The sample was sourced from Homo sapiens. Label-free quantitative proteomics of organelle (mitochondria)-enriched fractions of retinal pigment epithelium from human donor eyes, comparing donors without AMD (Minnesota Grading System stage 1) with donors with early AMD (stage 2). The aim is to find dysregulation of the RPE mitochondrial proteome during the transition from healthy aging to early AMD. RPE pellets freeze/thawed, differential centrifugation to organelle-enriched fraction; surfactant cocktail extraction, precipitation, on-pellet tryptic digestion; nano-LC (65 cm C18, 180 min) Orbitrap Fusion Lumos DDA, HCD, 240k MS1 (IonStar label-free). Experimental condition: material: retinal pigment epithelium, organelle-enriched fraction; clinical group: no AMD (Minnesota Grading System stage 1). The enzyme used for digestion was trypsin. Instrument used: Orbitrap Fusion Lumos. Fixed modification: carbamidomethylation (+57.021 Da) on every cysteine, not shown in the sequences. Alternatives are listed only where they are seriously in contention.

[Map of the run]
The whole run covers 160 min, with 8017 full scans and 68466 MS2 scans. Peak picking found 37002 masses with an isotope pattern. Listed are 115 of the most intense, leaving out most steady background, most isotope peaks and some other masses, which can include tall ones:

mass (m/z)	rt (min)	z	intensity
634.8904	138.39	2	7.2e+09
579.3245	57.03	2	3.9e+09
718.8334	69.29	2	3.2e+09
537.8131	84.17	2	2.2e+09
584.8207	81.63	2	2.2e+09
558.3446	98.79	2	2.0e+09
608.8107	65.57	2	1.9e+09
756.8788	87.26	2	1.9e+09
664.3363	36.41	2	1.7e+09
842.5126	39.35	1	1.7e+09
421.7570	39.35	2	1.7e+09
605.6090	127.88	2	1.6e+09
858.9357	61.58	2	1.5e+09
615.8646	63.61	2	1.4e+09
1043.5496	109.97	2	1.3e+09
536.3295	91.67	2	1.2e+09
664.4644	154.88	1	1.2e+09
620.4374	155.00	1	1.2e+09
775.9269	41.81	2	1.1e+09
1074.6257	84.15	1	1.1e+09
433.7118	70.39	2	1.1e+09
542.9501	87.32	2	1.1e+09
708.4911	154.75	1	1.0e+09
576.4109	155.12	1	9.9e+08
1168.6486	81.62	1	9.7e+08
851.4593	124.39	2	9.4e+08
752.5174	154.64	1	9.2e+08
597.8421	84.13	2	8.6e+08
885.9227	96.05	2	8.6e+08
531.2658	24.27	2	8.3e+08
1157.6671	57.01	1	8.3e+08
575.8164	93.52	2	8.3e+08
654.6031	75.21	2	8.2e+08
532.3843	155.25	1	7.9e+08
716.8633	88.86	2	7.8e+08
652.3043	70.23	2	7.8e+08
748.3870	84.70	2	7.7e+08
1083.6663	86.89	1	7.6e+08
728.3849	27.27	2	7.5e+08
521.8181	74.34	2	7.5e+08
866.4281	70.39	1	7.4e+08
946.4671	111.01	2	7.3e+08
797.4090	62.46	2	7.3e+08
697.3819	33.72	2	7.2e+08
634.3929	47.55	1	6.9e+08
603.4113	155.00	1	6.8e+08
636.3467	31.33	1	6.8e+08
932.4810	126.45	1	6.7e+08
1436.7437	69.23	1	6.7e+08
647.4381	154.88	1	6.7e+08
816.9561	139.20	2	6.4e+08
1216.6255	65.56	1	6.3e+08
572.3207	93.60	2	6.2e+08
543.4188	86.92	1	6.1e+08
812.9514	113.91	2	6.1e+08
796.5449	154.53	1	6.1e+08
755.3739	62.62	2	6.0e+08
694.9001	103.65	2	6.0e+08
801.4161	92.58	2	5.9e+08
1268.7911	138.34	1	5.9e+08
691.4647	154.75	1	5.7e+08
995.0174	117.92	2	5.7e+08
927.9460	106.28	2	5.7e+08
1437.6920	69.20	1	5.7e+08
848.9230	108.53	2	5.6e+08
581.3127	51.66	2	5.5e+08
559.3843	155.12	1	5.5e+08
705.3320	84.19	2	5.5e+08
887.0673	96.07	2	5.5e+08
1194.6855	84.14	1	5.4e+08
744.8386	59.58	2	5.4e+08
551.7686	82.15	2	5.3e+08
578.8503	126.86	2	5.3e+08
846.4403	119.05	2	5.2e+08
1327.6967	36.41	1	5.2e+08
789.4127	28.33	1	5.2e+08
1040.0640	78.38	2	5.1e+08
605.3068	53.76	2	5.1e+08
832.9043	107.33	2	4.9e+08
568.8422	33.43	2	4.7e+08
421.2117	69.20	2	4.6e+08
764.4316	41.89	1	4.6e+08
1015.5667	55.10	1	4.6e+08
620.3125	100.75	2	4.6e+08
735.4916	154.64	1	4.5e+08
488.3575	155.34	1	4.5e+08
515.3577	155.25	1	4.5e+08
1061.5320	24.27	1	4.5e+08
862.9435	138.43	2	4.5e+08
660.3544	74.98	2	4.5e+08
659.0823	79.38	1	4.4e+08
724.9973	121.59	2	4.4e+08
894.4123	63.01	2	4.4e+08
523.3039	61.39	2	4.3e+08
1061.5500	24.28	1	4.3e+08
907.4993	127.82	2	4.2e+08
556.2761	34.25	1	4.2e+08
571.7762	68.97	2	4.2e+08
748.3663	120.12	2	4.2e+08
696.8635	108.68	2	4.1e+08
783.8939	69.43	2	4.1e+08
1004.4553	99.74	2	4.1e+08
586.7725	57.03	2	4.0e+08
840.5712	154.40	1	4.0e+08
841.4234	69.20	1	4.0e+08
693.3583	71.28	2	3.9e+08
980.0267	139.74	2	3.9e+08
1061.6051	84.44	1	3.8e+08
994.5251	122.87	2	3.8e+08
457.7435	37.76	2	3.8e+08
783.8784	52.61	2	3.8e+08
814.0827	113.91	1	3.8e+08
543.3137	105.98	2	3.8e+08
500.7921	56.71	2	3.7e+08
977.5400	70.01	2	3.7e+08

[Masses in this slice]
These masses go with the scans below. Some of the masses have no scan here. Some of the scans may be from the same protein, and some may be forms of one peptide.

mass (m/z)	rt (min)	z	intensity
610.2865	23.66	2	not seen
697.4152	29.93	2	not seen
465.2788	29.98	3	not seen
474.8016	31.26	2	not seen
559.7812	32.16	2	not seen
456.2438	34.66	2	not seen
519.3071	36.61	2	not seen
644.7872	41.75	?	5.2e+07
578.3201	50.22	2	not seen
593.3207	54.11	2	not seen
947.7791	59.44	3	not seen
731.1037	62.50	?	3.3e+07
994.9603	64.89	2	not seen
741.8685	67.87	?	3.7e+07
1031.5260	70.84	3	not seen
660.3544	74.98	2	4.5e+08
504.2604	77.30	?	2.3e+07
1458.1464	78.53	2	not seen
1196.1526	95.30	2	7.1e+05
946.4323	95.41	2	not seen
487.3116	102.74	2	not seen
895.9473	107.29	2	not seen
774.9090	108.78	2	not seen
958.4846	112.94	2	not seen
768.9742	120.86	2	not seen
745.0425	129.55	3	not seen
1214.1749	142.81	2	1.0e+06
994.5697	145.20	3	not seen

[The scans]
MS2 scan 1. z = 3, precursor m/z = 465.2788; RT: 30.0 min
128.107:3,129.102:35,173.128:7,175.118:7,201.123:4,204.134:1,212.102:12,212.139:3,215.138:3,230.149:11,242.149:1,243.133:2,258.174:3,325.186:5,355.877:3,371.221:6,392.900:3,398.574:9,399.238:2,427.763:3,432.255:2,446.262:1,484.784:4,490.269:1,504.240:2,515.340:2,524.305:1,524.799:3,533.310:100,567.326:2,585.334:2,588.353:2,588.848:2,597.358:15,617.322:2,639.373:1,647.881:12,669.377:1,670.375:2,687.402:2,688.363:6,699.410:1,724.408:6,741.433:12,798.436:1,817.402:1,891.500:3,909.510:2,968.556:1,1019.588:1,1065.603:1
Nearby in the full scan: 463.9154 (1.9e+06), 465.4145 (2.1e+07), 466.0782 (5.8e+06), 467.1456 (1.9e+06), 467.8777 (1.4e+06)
Matches:
1. VTKPNIPEAIRR - firm, 99%
From: Erlin-2 (ERLIN2, O94905)
Explained peaks:
ion	m/z
a2	173.13
y1	175.12
b2	201.12
int. PN	212.10
int. TK-H2O	212.14
int. TK	230.15
y4 2+	258.17
int. PNI	325.19
y9 3+	355.88
y6 2+	371.22
y10 3+	398.57
y7 2+	427.76
y11 3+	432.26
y8 2+	484.78
y4	515.34
y9-H2O 2+	524.31
y9-NH3 2+	524.80
y9 2+	533.31
int. PEAIR	567.33
y10-H2O 2+	588.35
y10-NH3 2+	588.85
y10 2+	597.36
y11-NH3 2+	639.37
y11 2+	647.88
y6-NH3	724.41
y6	741.43
y8	968.56

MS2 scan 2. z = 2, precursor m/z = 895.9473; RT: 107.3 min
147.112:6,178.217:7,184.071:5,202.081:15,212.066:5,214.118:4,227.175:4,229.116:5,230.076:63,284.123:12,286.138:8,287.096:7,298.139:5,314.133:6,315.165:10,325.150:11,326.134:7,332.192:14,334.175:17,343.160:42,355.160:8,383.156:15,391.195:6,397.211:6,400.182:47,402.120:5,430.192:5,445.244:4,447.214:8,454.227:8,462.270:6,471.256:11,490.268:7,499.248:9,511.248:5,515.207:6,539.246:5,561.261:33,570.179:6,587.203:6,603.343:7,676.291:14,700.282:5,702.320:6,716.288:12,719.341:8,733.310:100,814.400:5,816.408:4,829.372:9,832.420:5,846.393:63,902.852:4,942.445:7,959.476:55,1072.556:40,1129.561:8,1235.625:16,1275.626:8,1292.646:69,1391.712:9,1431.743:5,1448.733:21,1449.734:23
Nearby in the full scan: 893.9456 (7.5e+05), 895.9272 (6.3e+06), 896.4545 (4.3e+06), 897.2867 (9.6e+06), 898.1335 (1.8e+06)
Matches:
1. NDLGVGYLLIGDNDNAK - firm, 99%
From: Aspartyl/asparaginyl beta-hydroxylase (ASPH, Q12797)
Explained peaks:
ion	m/z
y1	147.11
a2	202.08
b2-H2O	212.07
int. GVG	214.12
int. LL	227.18
int. DL	229.12
b2	230.08
int. DLG	286.14
int. GDN	287.10
a3	315.17
b3-H2O	325.15
b3-NH3	326.13
y3	332.19
int. GYL	334.18
b3	343.16
b4-NH3	383.16
b4	400.18
y4-NH3	430.19
y4	447.21
a5	471.26
b5	499.25
b6-NH3	539.25
y5	561.26
y6	676.29
y7-NH3	716.29
y7	733.31
b8-H2O	814.40
y8-NH3	829.37
b8	832.42
y8	846.39
y9-NH3	942.45
y9	959.48
y10	1072.56
y11	1235.63
y12-NH3	1275.63
y12	1292.65
y13	1391.71
y14	1448.73
y14 isotope	1449.73

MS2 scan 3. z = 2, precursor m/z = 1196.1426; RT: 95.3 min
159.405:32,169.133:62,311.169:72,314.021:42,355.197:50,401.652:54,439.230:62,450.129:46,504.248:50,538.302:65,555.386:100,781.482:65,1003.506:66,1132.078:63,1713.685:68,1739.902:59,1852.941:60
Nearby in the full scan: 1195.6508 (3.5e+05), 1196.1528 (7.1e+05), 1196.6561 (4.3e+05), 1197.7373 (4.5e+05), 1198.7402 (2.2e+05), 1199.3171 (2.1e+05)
Matches: none found

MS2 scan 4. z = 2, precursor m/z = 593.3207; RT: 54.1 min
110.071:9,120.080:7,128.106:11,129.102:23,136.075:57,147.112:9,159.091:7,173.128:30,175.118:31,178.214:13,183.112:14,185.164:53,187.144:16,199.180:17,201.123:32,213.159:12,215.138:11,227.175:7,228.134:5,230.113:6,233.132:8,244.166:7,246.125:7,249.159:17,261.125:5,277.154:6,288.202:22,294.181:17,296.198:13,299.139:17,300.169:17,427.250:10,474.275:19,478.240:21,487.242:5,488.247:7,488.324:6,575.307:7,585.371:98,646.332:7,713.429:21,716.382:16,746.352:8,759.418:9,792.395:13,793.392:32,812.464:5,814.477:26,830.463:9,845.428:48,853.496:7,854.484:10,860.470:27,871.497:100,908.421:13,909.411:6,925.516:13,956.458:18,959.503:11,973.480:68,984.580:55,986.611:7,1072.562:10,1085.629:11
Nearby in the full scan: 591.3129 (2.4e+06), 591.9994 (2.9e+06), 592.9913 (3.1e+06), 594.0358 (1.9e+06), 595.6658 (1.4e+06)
Matches:
1. LVQENQWLR - firm, 99%
From: Kinesin light chain 2 (KLC2, Q9H0B6)
Explained peaks:
ion	m/z
imm. W	159.09
y1	175.12
a2	185.16
b2	213.16
y2	288.20
y7-H2O 2+	478.24
y7 2+	487.24
y5	716.38
y6	845.43
y7-NH3	956.46
y7	973.48

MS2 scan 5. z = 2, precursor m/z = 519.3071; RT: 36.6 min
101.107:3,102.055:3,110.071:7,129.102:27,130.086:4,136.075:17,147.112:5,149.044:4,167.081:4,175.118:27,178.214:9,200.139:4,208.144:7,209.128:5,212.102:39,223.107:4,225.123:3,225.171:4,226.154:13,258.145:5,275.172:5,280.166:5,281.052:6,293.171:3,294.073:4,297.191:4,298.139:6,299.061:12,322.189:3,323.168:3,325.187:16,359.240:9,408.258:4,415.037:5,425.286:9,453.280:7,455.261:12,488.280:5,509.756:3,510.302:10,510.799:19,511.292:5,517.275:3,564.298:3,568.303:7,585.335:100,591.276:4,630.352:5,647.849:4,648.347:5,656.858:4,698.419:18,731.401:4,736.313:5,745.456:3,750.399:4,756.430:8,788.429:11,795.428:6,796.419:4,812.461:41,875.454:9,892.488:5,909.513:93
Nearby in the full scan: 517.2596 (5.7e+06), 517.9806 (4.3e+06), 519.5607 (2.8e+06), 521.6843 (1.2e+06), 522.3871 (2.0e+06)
Matches:
1. KPNIPEAIR - firm, 99%
From: Erlin-2 (ERLIN2, O94905)
Explained peaks:
ion	m/z
a1	101.11
imm. E	102.06
y1	175.12
b2-H2O	208.14
b2-NH3	209.13
int. PN	212.10
b2	226.15
y5 2+	293.17
int. PEA	298.14
b3-H2O	322.19
b3-NH3	323.17
int. PNI	325.19
y3	359.24
a4	425.29
b4	453.28
y8 2+	455.26
y4	488.28
precursor-H2O 2+	510.30
precursor-NH3 2+	510.80
y5-NH3	568.30
y5	585.34
y6	698.42
y7-NH3	795.43
y7	812.46
y8-NH3	892.49
y8	909.51

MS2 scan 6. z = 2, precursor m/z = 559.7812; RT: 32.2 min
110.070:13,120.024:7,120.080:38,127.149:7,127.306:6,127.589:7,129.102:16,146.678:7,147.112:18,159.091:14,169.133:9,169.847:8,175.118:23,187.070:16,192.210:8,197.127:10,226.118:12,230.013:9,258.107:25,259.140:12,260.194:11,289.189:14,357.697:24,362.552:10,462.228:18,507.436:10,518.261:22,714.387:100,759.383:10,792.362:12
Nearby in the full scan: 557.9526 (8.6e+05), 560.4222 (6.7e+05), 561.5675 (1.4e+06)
Matches:
1. EGAFPVTQNR - firm, 99%
From: Conserved oligomeric Golgi complex subunit 1 (COG1, Q8WTW3)
Explained peaks:
ion	m/z
imm. F	120.08
int. PV-CO	169.13
y1	175.12
b2	187.07
int. PV	197.13
b3	258.11
y6 2+	357.70
y4	518.26
y6	714.39

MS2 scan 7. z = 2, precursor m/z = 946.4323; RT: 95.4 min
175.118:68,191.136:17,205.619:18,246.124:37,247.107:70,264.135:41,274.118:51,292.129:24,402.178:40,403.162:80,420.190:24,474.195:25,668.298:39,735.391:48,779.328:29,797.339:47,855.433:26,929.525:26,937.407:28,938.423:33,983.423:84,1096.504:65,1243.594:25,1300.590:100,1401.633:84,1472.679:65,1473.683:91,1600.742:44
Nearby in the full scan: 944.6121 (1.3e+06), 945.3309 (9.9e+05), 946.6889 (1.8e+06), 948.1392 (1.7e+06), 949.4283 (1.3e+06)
Matches:
1. QYQATGFLWEQYSDR - firm, 99%
From: Mannosyl-oligosaccharide glucosidase (MOGS, Q13724)
Explained peaks:
ion	m/z
y1	175.12
a2	264.14
b2-H2O	274.12
b2	292.13
b3-H2O	402.18
b3-NH3	403.16
b3	420.19
b4-NH3	474.20
y5	668.30
b7-NH3	779.33
y6	797.34
y7	983.42
y8	1096.50
y10	1300.59
y11	1401.63
y12	1472.68
y12 isotope	1473.68
y13	1600.74

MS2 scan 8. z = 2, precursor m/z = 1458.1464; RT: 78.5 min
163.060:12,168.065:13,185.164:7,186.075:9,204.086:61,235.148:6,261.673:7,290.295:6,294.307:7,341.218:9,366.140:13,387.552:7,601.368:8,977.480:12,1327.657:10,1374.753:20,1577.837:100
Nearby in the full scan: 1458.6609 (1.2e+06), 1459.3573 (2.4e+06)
Matches: no peptide assigned

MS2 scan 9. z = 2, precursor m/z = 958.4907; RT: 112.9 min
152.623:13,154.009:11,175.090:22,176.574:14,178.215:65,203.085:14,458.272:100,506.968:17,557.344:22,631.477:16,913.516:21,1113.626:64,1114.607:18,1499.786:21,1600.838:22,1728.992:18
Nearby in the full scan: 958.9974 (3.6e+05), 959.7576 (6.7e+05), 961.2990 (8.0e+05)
Matches:
1. MAITGDDVSLDQIVPVSR - good, 90%
From: Type II inositol 1,4,5-trisphosphate 5-phosphatase (INPP5B, P32019)
Explained peaks:
ion	m/z
a2	175.09
b2	203.09
y4	458.27
y5	557.34
y8	913.52
y10	1113.63
y14	1499.79
y15	1600.84

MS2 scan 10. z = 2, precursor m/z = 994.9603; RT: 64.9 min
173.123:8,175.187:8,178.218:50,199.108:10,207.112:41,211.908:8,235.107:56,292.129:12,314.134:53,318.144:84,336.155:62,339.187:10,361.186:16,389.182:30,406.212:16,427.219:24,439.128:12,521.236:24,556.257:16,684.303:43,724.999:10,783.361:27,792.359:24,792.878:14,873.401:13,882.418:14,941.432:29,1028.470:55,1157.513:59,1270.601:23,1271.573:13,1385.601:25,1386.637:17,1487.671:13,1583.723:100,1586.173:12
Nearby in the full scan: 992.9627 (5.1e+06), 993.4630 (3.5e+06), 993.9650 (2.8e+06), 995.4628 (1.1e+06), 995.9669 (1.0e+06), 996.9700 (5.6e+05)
Matches:
1. TPLEDYSGECFRKVCK - good, 90%
From: Probable ATP-dependent RNA helicase DHX37 (DHX37, Q8IY37)
Explained peaks:
ion	m/z
b2	199.11
y3-NH3	389.18
y3	406.21
b5	556.26
b13-H2O 2+	783.36
b13 2+	792.36
y10	1270.60
b13	1583.72
Probably mixed in: YATAPTDIESGTVYDCVK, 2+, precursor 995.45. Ions: b2 235.11, b3 336.16, y4 521.24, y5 684.30, y8 941.43, y9 1028.47, y10 1157.51

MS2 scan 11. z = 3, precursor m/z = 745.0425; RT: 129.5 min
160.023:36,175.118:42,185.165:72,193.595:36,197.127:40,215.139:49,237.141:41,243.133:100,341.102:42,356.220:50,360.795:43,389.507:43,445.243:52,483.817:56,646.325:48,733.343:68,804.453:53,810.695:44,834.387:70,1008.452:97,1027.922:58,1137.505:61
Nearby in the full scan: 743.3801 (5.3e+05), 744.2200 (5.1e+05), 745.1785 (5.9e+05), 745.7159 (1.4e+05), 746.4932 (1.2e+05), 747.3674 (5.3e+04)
Matches:
1. ELLVSALQELESSTSNSPSNK - good, 90%
From: Conserved oligomeric Golgi complex subunit 1 (COG1, Q8WTW3)
Explained peaks:
ion	m/z
a2	215.14
b2	243.13
b3	356.22
y4	445.24
y6	646.33
y7	733.34
y8	834.39
y10	1008.45
y11	1137.51

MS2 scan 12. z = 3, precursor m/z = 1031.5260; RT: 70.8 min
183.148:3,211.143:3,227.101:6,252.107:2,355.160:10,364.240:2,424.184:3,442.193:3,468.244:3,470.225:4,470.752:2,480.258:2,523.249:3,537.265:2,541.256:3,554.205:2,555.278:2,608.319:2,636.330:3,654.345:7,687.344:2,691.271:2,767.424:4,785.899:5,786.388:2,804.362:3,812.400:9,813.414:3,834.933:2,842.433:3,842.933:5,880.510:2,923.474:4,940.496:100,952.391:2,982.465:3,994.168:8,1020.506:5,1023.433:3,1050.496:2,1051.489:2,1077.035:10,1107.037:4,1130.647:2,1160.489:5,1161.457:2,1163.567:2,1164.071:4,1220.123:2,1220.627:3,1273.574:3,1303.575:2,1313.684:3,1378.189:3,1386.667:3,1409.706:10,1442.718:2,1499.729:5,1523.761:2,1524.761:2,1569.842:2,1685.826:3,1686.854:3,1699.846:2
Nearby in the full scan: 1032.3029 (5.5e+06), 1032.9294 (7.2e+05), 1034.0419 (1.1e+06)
Matches:
1. IPEQSVLLLHACAHNPTGVDPRPEQWK - good, 90%
From: Aspartate aminotransferase, mitochondrial (GOT2, P00505)
Explained peaks:
ion	m/z
a2	183.15
b2	211.14
int. PE	227.10
int. HN	252.11
int. PEQ	355.16
int. PEQS	442.19
b4	468.24
int. PTGVD	470.23
y7 2+	470.75
int. PRPE	480.26
b5-H2O	537.27
int. PEQSV	541.26
b5	555.28
b6-H2O	636.33
b6	654.35
y5	687.34
b7	767.42
b15 2+	842.43
b15 2+ isotope	842.93
b8	880.51
y7-NH3	923.47
y7	940.50
y18 2+	1050.50
b20 2+	1077.04
y19 2+	1107.04
b10	1130.65
y20 2+	1163.57
y20 2+ isotope	1164.07
y21 2+	1220.12
y21 2+ isotope	1220.63
y12	1409.71
y13	1523.76
y13 isotope	1524.76
b14	1569.84

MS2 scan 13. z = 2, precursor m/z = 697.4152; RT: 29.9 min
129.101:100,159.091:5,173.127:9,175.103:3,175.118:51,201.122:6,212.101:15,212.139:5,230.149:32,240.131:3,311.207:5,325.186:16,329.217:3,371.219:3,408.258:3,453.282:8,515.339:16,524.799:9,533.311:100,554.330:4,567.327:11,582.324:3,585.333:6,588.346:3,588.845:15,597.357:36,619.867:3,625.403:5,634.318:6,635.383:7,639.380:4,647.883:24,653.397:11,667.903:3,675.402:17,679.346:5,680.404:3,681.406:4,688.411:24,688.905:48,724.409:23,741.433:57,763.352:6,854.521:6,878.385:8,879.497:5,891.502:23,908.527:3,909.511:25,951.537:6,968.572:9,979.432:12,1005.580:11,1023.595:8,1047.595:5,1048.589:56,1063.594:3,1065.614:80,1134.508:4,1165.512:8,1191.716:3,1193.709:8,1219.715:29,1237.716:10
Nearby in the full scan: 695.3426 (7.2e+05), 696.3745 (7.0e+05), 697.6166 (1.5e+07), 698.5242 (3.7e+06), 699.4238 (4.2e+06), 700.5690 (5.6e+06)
Same neutral mass as scan 1, at another charge and at about the same time. Shared peaks include scan 1's y1, y4, y6, y6 2+, y8, y9 2+, y10 2+ and y11 2+.
Matches:
1. VTKPNIPEAIRR - firm, 99%
From: Erlin-2 (ERLIN2, O94905)
Explained peaks:
ion	m/z
a2	173.13
y1	175.12
b2	201.12
int. PN	212.10
int. TK-H2O	212.14
int. TK	230.15
b3-H2O	311.21
int. PNI	325.19
b3	329.22
y6 2+	371.22
b4-H2O	408.26
int. KPNI	453.28
y4	515.34
y9-NH3 2+	524.80
y9 2+	533.31
int. PEAIR	567.33
y10-H2O 2+	588.35
y10-NH3 2+	588.85
y10 2+	597.36
a6	625.40
b6-H2O	635.38
y11 2+	647.88
b6	653.40
precursor-H2O 2+	688.41
precursor-NH3 2+	688.91
y6-NH3	724.41
y6	741.43
y7	854.52
b8	879.50
y8-NH3	951.54
y8	968.57
y9-H2O	1047.60
y9-NH3	1048.59
y9	1065.61
a11	1191.72
y10	1193.71
b11	1219.72

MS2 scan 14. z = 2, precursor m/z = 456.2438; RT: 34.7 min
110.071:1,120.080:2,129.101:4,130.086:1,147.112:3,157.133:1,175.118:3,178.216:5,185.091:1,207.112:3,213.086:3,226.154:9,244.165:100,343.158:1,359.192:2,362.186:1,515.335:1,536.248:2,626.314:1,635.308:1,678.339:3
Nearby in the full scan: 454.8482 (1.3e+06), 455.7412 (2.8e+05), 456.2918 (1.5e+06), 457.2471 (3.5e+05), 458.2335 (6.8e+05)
Matches: not identified

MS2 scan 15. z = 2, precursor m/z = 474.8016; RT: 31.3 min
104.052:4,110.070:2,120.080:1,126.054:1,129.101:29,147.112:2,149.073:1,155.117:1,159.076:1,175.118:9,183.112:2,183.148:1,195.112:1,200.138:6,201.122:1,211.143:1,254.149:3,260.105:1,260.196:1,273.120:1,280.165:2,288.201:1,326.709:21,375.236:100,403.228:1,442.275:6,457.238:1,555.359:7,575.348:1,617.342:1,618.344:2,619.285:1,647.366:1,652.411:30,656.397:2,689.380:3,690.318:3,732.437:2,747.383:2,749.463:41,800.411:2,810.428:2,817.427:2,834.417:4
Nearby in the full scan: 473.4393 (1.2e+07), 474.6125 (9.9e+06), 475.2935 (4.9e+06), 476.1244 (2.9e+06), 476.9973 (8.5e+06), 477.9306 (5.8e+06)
Matches:
1. AKPPLGPLR - firm, 99%
From: Liver carboxylesterase 1 (CES1, P23141) (or a close relative)
Explained peaks:
ion	m/z
y1	175.12
b2-NH3	183.11
int. PL-CO	183.15
int. PP	195.11
b2	200.14
int. PL	211.14
b3-NH3	280.17
y2	288.20
y6 2+	326.71
y7 2+	375.24
y4	442.28
y5	555.36
y6	652.41
y7-NH3	732.44
y7	749.46

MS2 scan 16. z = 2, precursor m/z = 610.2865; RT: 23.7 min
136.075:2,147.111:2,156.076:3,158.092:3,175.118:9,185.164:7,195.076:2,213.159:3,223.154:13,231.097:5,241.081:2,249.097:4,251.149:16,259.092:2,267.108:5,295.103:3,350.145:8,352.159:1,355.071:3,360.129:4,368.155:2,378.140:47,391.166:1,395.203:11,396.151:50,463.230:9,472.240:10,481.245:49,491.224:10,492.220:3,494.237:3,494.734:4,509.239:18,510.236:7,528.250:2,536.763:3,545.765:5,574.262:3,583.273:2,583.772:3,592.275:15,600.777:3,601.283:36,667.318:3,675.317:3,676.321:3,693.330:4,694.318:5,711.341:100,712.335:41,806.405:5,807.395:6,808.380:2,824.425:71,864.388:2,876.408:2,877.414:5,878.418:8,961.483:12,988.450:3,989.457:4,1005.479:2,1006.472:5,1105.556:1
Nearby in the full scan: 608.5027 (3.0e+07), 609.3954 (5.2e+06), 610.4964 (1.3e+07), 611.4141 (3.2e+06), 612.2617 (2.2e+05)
Matches:
1. EEHLTTNGYR - firm, 99%
From: Sortilin (SORT1, Q99523)
Explained peaks:
ion	m/z
imm. Y	136.08
y1-NH3	158.09
y1	175.12
int. HL-CO	223.15
a2	231.10
b2-H2O	241.08
int. EH-H2O	249.10
int. HL	251.15
b2	259.09
int. EH	267.11
a3	368.16
b3-H2O	378.14
y3	395.20
b3	396.15
y8-H2O 2+	472.24
y8 2+	481.25
b4-H2O	491.22
y4-NH3	492.22
b4	509.24
y9-H2O 2+	536.76
y9 2+	545.77
b5-H2O	592.28
precursor-H2O 2+	601.28
y6-NH3	694.32
y7-NH3	807.40
y7	824.43
b8-H2O	864.39
y8	961.48

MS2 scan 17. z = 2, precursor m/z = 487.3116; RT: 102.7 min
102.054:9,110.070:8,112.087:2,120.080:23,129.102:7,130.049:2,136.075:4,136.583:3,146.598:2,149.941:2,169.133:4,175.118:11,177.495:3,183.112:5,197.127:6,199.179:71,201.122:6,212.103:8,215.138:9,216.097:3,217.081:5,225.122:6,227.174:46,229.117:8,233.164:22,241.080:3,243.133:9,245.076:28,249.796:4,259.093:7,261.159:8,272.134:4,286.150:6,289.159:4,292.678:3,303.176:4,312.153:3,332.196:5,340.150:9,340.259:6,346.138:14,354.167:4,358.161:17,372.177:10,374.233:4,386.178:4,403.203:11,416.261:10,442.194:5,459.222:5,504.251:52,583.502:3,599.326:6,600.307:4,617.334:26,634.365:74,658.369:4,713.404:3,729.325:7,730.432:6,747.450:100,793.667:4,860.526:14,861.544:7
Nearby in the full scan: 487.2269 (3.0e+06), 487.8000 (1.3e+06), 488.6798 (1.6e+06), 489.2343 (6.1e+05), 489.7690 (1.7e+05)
Matches:
1. LLLFAIQR - firm, 99%
From: Vacuolar protein sorting-associated protein 53 homolog (VPS53, Q5VIR6)
Explained peaks:
ion	m/z
imm. R-NH3	112.09
imm. F	120.08
y1	175.12
a2	199.18
b2	227.17
int. LF-CO	233.16
int. LF	261.16
y2-NH3	286.15
y2	303.18
int. LFA	332.20
b3	340.26
y6 2+	374.23
y3	416.26
y5-NH3	617.33
y5	634.37
y6-NH3	730.43
y6	747.45
y7	860.53
Probably mixed in: LDELEELLTNNR, 3+, precursor 486.92. Ions: b2 229.12, y2 289.16, b3 358.16, y3 403.20, y4 504.25, b6 729.33

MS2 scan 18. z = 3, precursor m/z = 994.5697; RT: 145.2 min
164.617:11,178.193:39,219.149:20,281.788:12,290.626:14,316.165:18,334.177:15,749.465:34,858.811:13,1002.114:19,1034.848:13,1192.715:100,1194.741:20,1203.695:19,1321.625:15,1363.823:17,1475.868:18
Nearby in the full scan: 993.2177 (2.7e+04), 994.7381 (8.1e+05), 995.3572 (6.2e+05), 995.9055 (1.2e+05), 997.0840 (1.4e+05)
Matches:
1. FVSLEGFAQPVAIFLGIPFAKPPLGPLR - tentative, 60%
From: Liver carboxylesterase 1 (CES1, P23141), if the peptide is right
Explained peaks:
ion	m/z
a2	219.15
b3-H2O	316.17
b3	334.18
y7	749.47
y19 2+	1002.11
y11	1192.72
y23 2+	1203.70

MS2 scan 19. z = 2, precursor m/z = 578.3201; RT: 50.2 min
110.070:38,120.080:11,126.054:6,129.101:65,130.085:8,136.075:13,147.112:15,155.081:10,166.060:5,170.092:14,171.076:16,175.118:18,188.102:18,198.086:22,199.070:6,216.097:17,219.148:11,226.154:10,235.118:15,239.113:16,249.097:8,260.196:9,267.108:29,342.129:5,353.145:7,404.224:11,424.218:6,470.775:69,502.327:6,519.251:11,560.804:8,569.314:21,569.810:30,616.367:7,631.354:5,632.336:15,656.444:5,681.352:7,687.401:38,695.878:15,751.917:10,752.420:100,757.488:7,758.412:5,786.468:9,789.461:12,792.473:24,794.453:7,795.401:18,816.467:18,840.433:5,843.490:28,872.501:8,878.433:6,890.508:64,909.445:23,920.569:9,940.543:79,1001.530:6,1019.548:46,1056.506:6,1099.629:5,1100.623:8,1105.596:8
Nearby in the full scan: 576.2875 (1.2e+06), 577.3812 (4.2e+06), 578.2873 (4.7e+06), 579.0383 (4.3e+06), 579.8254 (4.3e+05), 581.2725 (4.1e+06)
Matches:
1. QSPGVANELLK - firm, 99%
From: NBAS subunit of NRZ tethering complex (NBAS, A2RRP1)
Explained peaks:
ion	m/z
y1-H2O	129.10
y1-NH3	130.09
y1	147.11
a2	188.10
b2-H2O	198.09
b2-NH3	199.07
b2	216.10
y2	260.20
b4-NH3	353.15
y9 2+	470.78
y4	502.33
precursor-H2O 2+	569.31
precursor-NH3 2+	569.81
y5	616.37
y6	687.40
y7	786.47
y8	843.49
b9-H2O	878.43
y9	940.54
Probably mixed in: VFNYNTLER, 2+, precursor 578.29. Ions: y1 175.12, y5 632.34, y6 795.40, y7 909.45, y8 1056.51

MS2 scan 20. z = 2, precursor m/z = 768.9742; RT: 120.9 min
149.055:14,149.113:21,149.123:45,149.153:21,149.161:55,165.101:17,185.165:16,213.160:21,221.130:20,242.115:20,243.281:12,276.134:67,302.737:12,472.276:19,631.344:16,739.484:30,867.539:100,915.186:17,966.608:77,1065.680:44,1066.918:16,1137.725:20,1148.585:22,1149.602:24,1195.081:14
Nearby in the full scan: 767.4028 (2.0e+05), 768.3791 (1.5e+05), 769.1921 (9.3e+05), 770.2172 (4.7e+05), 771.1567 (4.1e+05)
Matches:
1. VLSTAVVGAPLLLGAR - good, 90%
From: Uncharacterized aarF domain-containing protein kinase 5 (ADCK5, Q3MIX3)
Explained peaks:
ion	m/z
a2	185.17
b2	213.16
b5	472.28
y7	739.48
y9	867.54
y10	966.61
y11	1065.68

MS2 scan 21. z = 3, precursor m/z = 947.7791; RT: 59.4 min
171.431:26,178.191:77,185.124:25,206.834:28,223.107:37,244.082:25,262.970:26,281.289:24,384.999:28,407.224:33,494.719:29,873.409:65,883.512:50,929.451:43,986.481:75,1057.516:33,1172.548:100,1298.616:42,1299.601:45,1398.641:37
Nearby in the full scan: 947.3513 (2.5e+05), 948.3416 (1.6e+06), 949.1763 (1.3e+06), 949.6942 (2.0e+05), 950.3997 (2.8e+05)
Matches:
1. YSVLQQHAEAN[+0.9840]GVDGVDALDTASHTNK - tentative, 55%
From: Sortilin (SORT1, Q99523), if the peptide is right
Explained peaks:
ion	m/z
a2	223.11
y8	873.41
y9	986.48
y10	1057.52
y11	1172.55
b12	1299.60
b13	1398.64

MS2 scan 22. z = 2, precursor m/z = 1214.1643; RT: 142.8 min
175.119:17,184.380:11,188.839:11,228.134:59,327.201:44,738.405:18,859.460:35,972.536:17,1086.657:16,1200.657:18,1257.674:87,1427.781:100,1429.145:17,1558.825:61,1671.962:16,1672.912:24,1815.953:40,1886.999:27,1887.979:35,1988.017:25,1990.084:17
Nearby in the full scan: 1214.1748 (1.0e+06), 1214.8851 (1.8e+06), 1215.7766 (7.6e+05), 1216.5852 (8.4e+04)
Matches:
1. VQVLTAGSLMGLGDIISQQLVER - firm, 99%
From: Mitochondrial inner membrane protein Mpv17 (MPV17, P39210)
Explained peaks:
ion	m/z
y1	175.12
b2	228.13
b3	327.20
b8-H2O	738.41
y7	859.46
y8	972.54
y10	1200.66
y11	1257.67
y13	1427.78
y14	1558.83
y17	1815.95
y18	1887.00
y19	1988.02

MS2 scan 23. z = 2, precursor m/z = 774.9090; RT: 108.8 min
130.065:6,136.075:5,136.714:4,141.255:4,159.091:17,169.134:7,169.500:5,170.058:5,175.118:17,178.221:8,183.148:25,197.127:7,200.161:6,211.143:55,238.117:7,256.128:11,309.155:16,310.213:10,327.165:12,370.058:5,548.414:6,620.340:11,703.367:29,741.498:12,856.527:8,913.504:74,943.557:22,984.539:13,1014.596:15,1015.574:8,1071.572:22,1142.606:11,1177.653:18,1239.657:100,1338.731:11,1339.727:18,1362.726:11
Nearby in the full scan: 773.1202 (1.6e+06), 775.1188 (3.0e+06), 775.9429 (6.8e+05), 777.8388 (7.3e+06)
Matches:
1. WGQYASDVQLILR - firm, 99%
From: Ras association domain-containing protein 8 (RASSF8, Q8NHQ8)
Explained peaks:
ion	m/z
imm. Y	136.08
imm. W	159.09
y1	175.12
y6	741.50
y7	856.53
y8	943.56
y9	1014.60
y10	1177.65
y12	1362.73

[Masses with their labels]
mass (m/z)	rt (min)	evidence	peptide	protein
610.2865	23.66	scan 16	EEHLTTNGYR	SORT1
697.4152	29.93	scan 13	VTKPNIPEAIRR	ERLIN2
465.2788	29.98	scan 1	VTKPNIPEAIRR	ERLIN2
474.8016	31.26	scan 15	AKPPLGPLR	CES1 (or a close relative)
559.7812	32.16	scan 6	EGAFPVTQNR	COG1
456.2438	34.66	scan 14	no label	-
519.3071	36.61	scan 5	KPNIPEAIR	ERLIN2
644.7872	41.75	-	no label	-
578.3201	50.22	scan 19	QSPGVANELLK	NBAS
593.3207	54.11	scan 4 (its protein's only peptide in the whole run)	LVQENQWLR	KLC2 (rests on one peptide)
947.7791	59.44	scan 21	YSVLQQHAEAN[+0.9840]GVDGVDALDTASHTNK (uncertain)	SORT1, if the peptide is right
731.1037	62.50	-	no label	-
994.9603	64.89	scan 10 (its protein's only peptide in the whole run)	TPLEDYSGECFRKVCK	DHX37 (rests on one peptide)
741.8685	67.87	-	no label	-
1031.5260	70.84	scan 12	IPEQSVLLLHACAHNPTGVDPRPEQWK	GOT2
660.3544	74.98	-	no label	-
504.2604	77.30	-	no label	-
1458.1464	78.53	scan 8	no label	-
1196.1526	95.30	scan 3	no label	-
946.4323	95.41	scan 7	QYQATGFLWEQYSDR	MOGS
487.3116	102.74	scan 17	LLLFAIQR	VPS53
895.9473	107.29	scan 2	NDLGVGYLLIGDNDNAK	ASPH
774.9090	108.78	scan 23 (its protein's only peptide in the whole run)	WGQYASDVQLILR	RASSF8 (rests on one peptide)
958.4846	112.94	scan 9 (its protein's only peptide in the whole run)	MAITGDDVSLDQIVPVSR	INPP5B (rests on one peptide)
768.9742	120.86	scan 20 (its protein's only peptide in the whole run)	VLSTAVVGAPLLLGAR	ADCK5 (rests on one peptide)
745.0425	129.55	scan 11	ELLVSALQELESSTSNSPSNK	COG1
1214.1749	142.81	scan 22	VQVLTAGSLMGLGDIISQQLVER	MPV17
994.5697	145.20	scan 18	FVSLEGFAQPVAIFLGIPFAKPPLGPLR (uncertain)	CES1, if the peptide is right

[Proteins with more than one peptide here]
- Scans 1, 5 and 13: 2 peptides of Erlin-2 (ERLIN2, O94905). These scans cover residues 170-181 of its 339 residues.
- Scans 6 and 11: 2 peptides of Conserved oligomeric Golgi complex subunit 1 (COG1, Q8WTW3). These scans cover residues 443-463 and 796-805 of its 980 residues.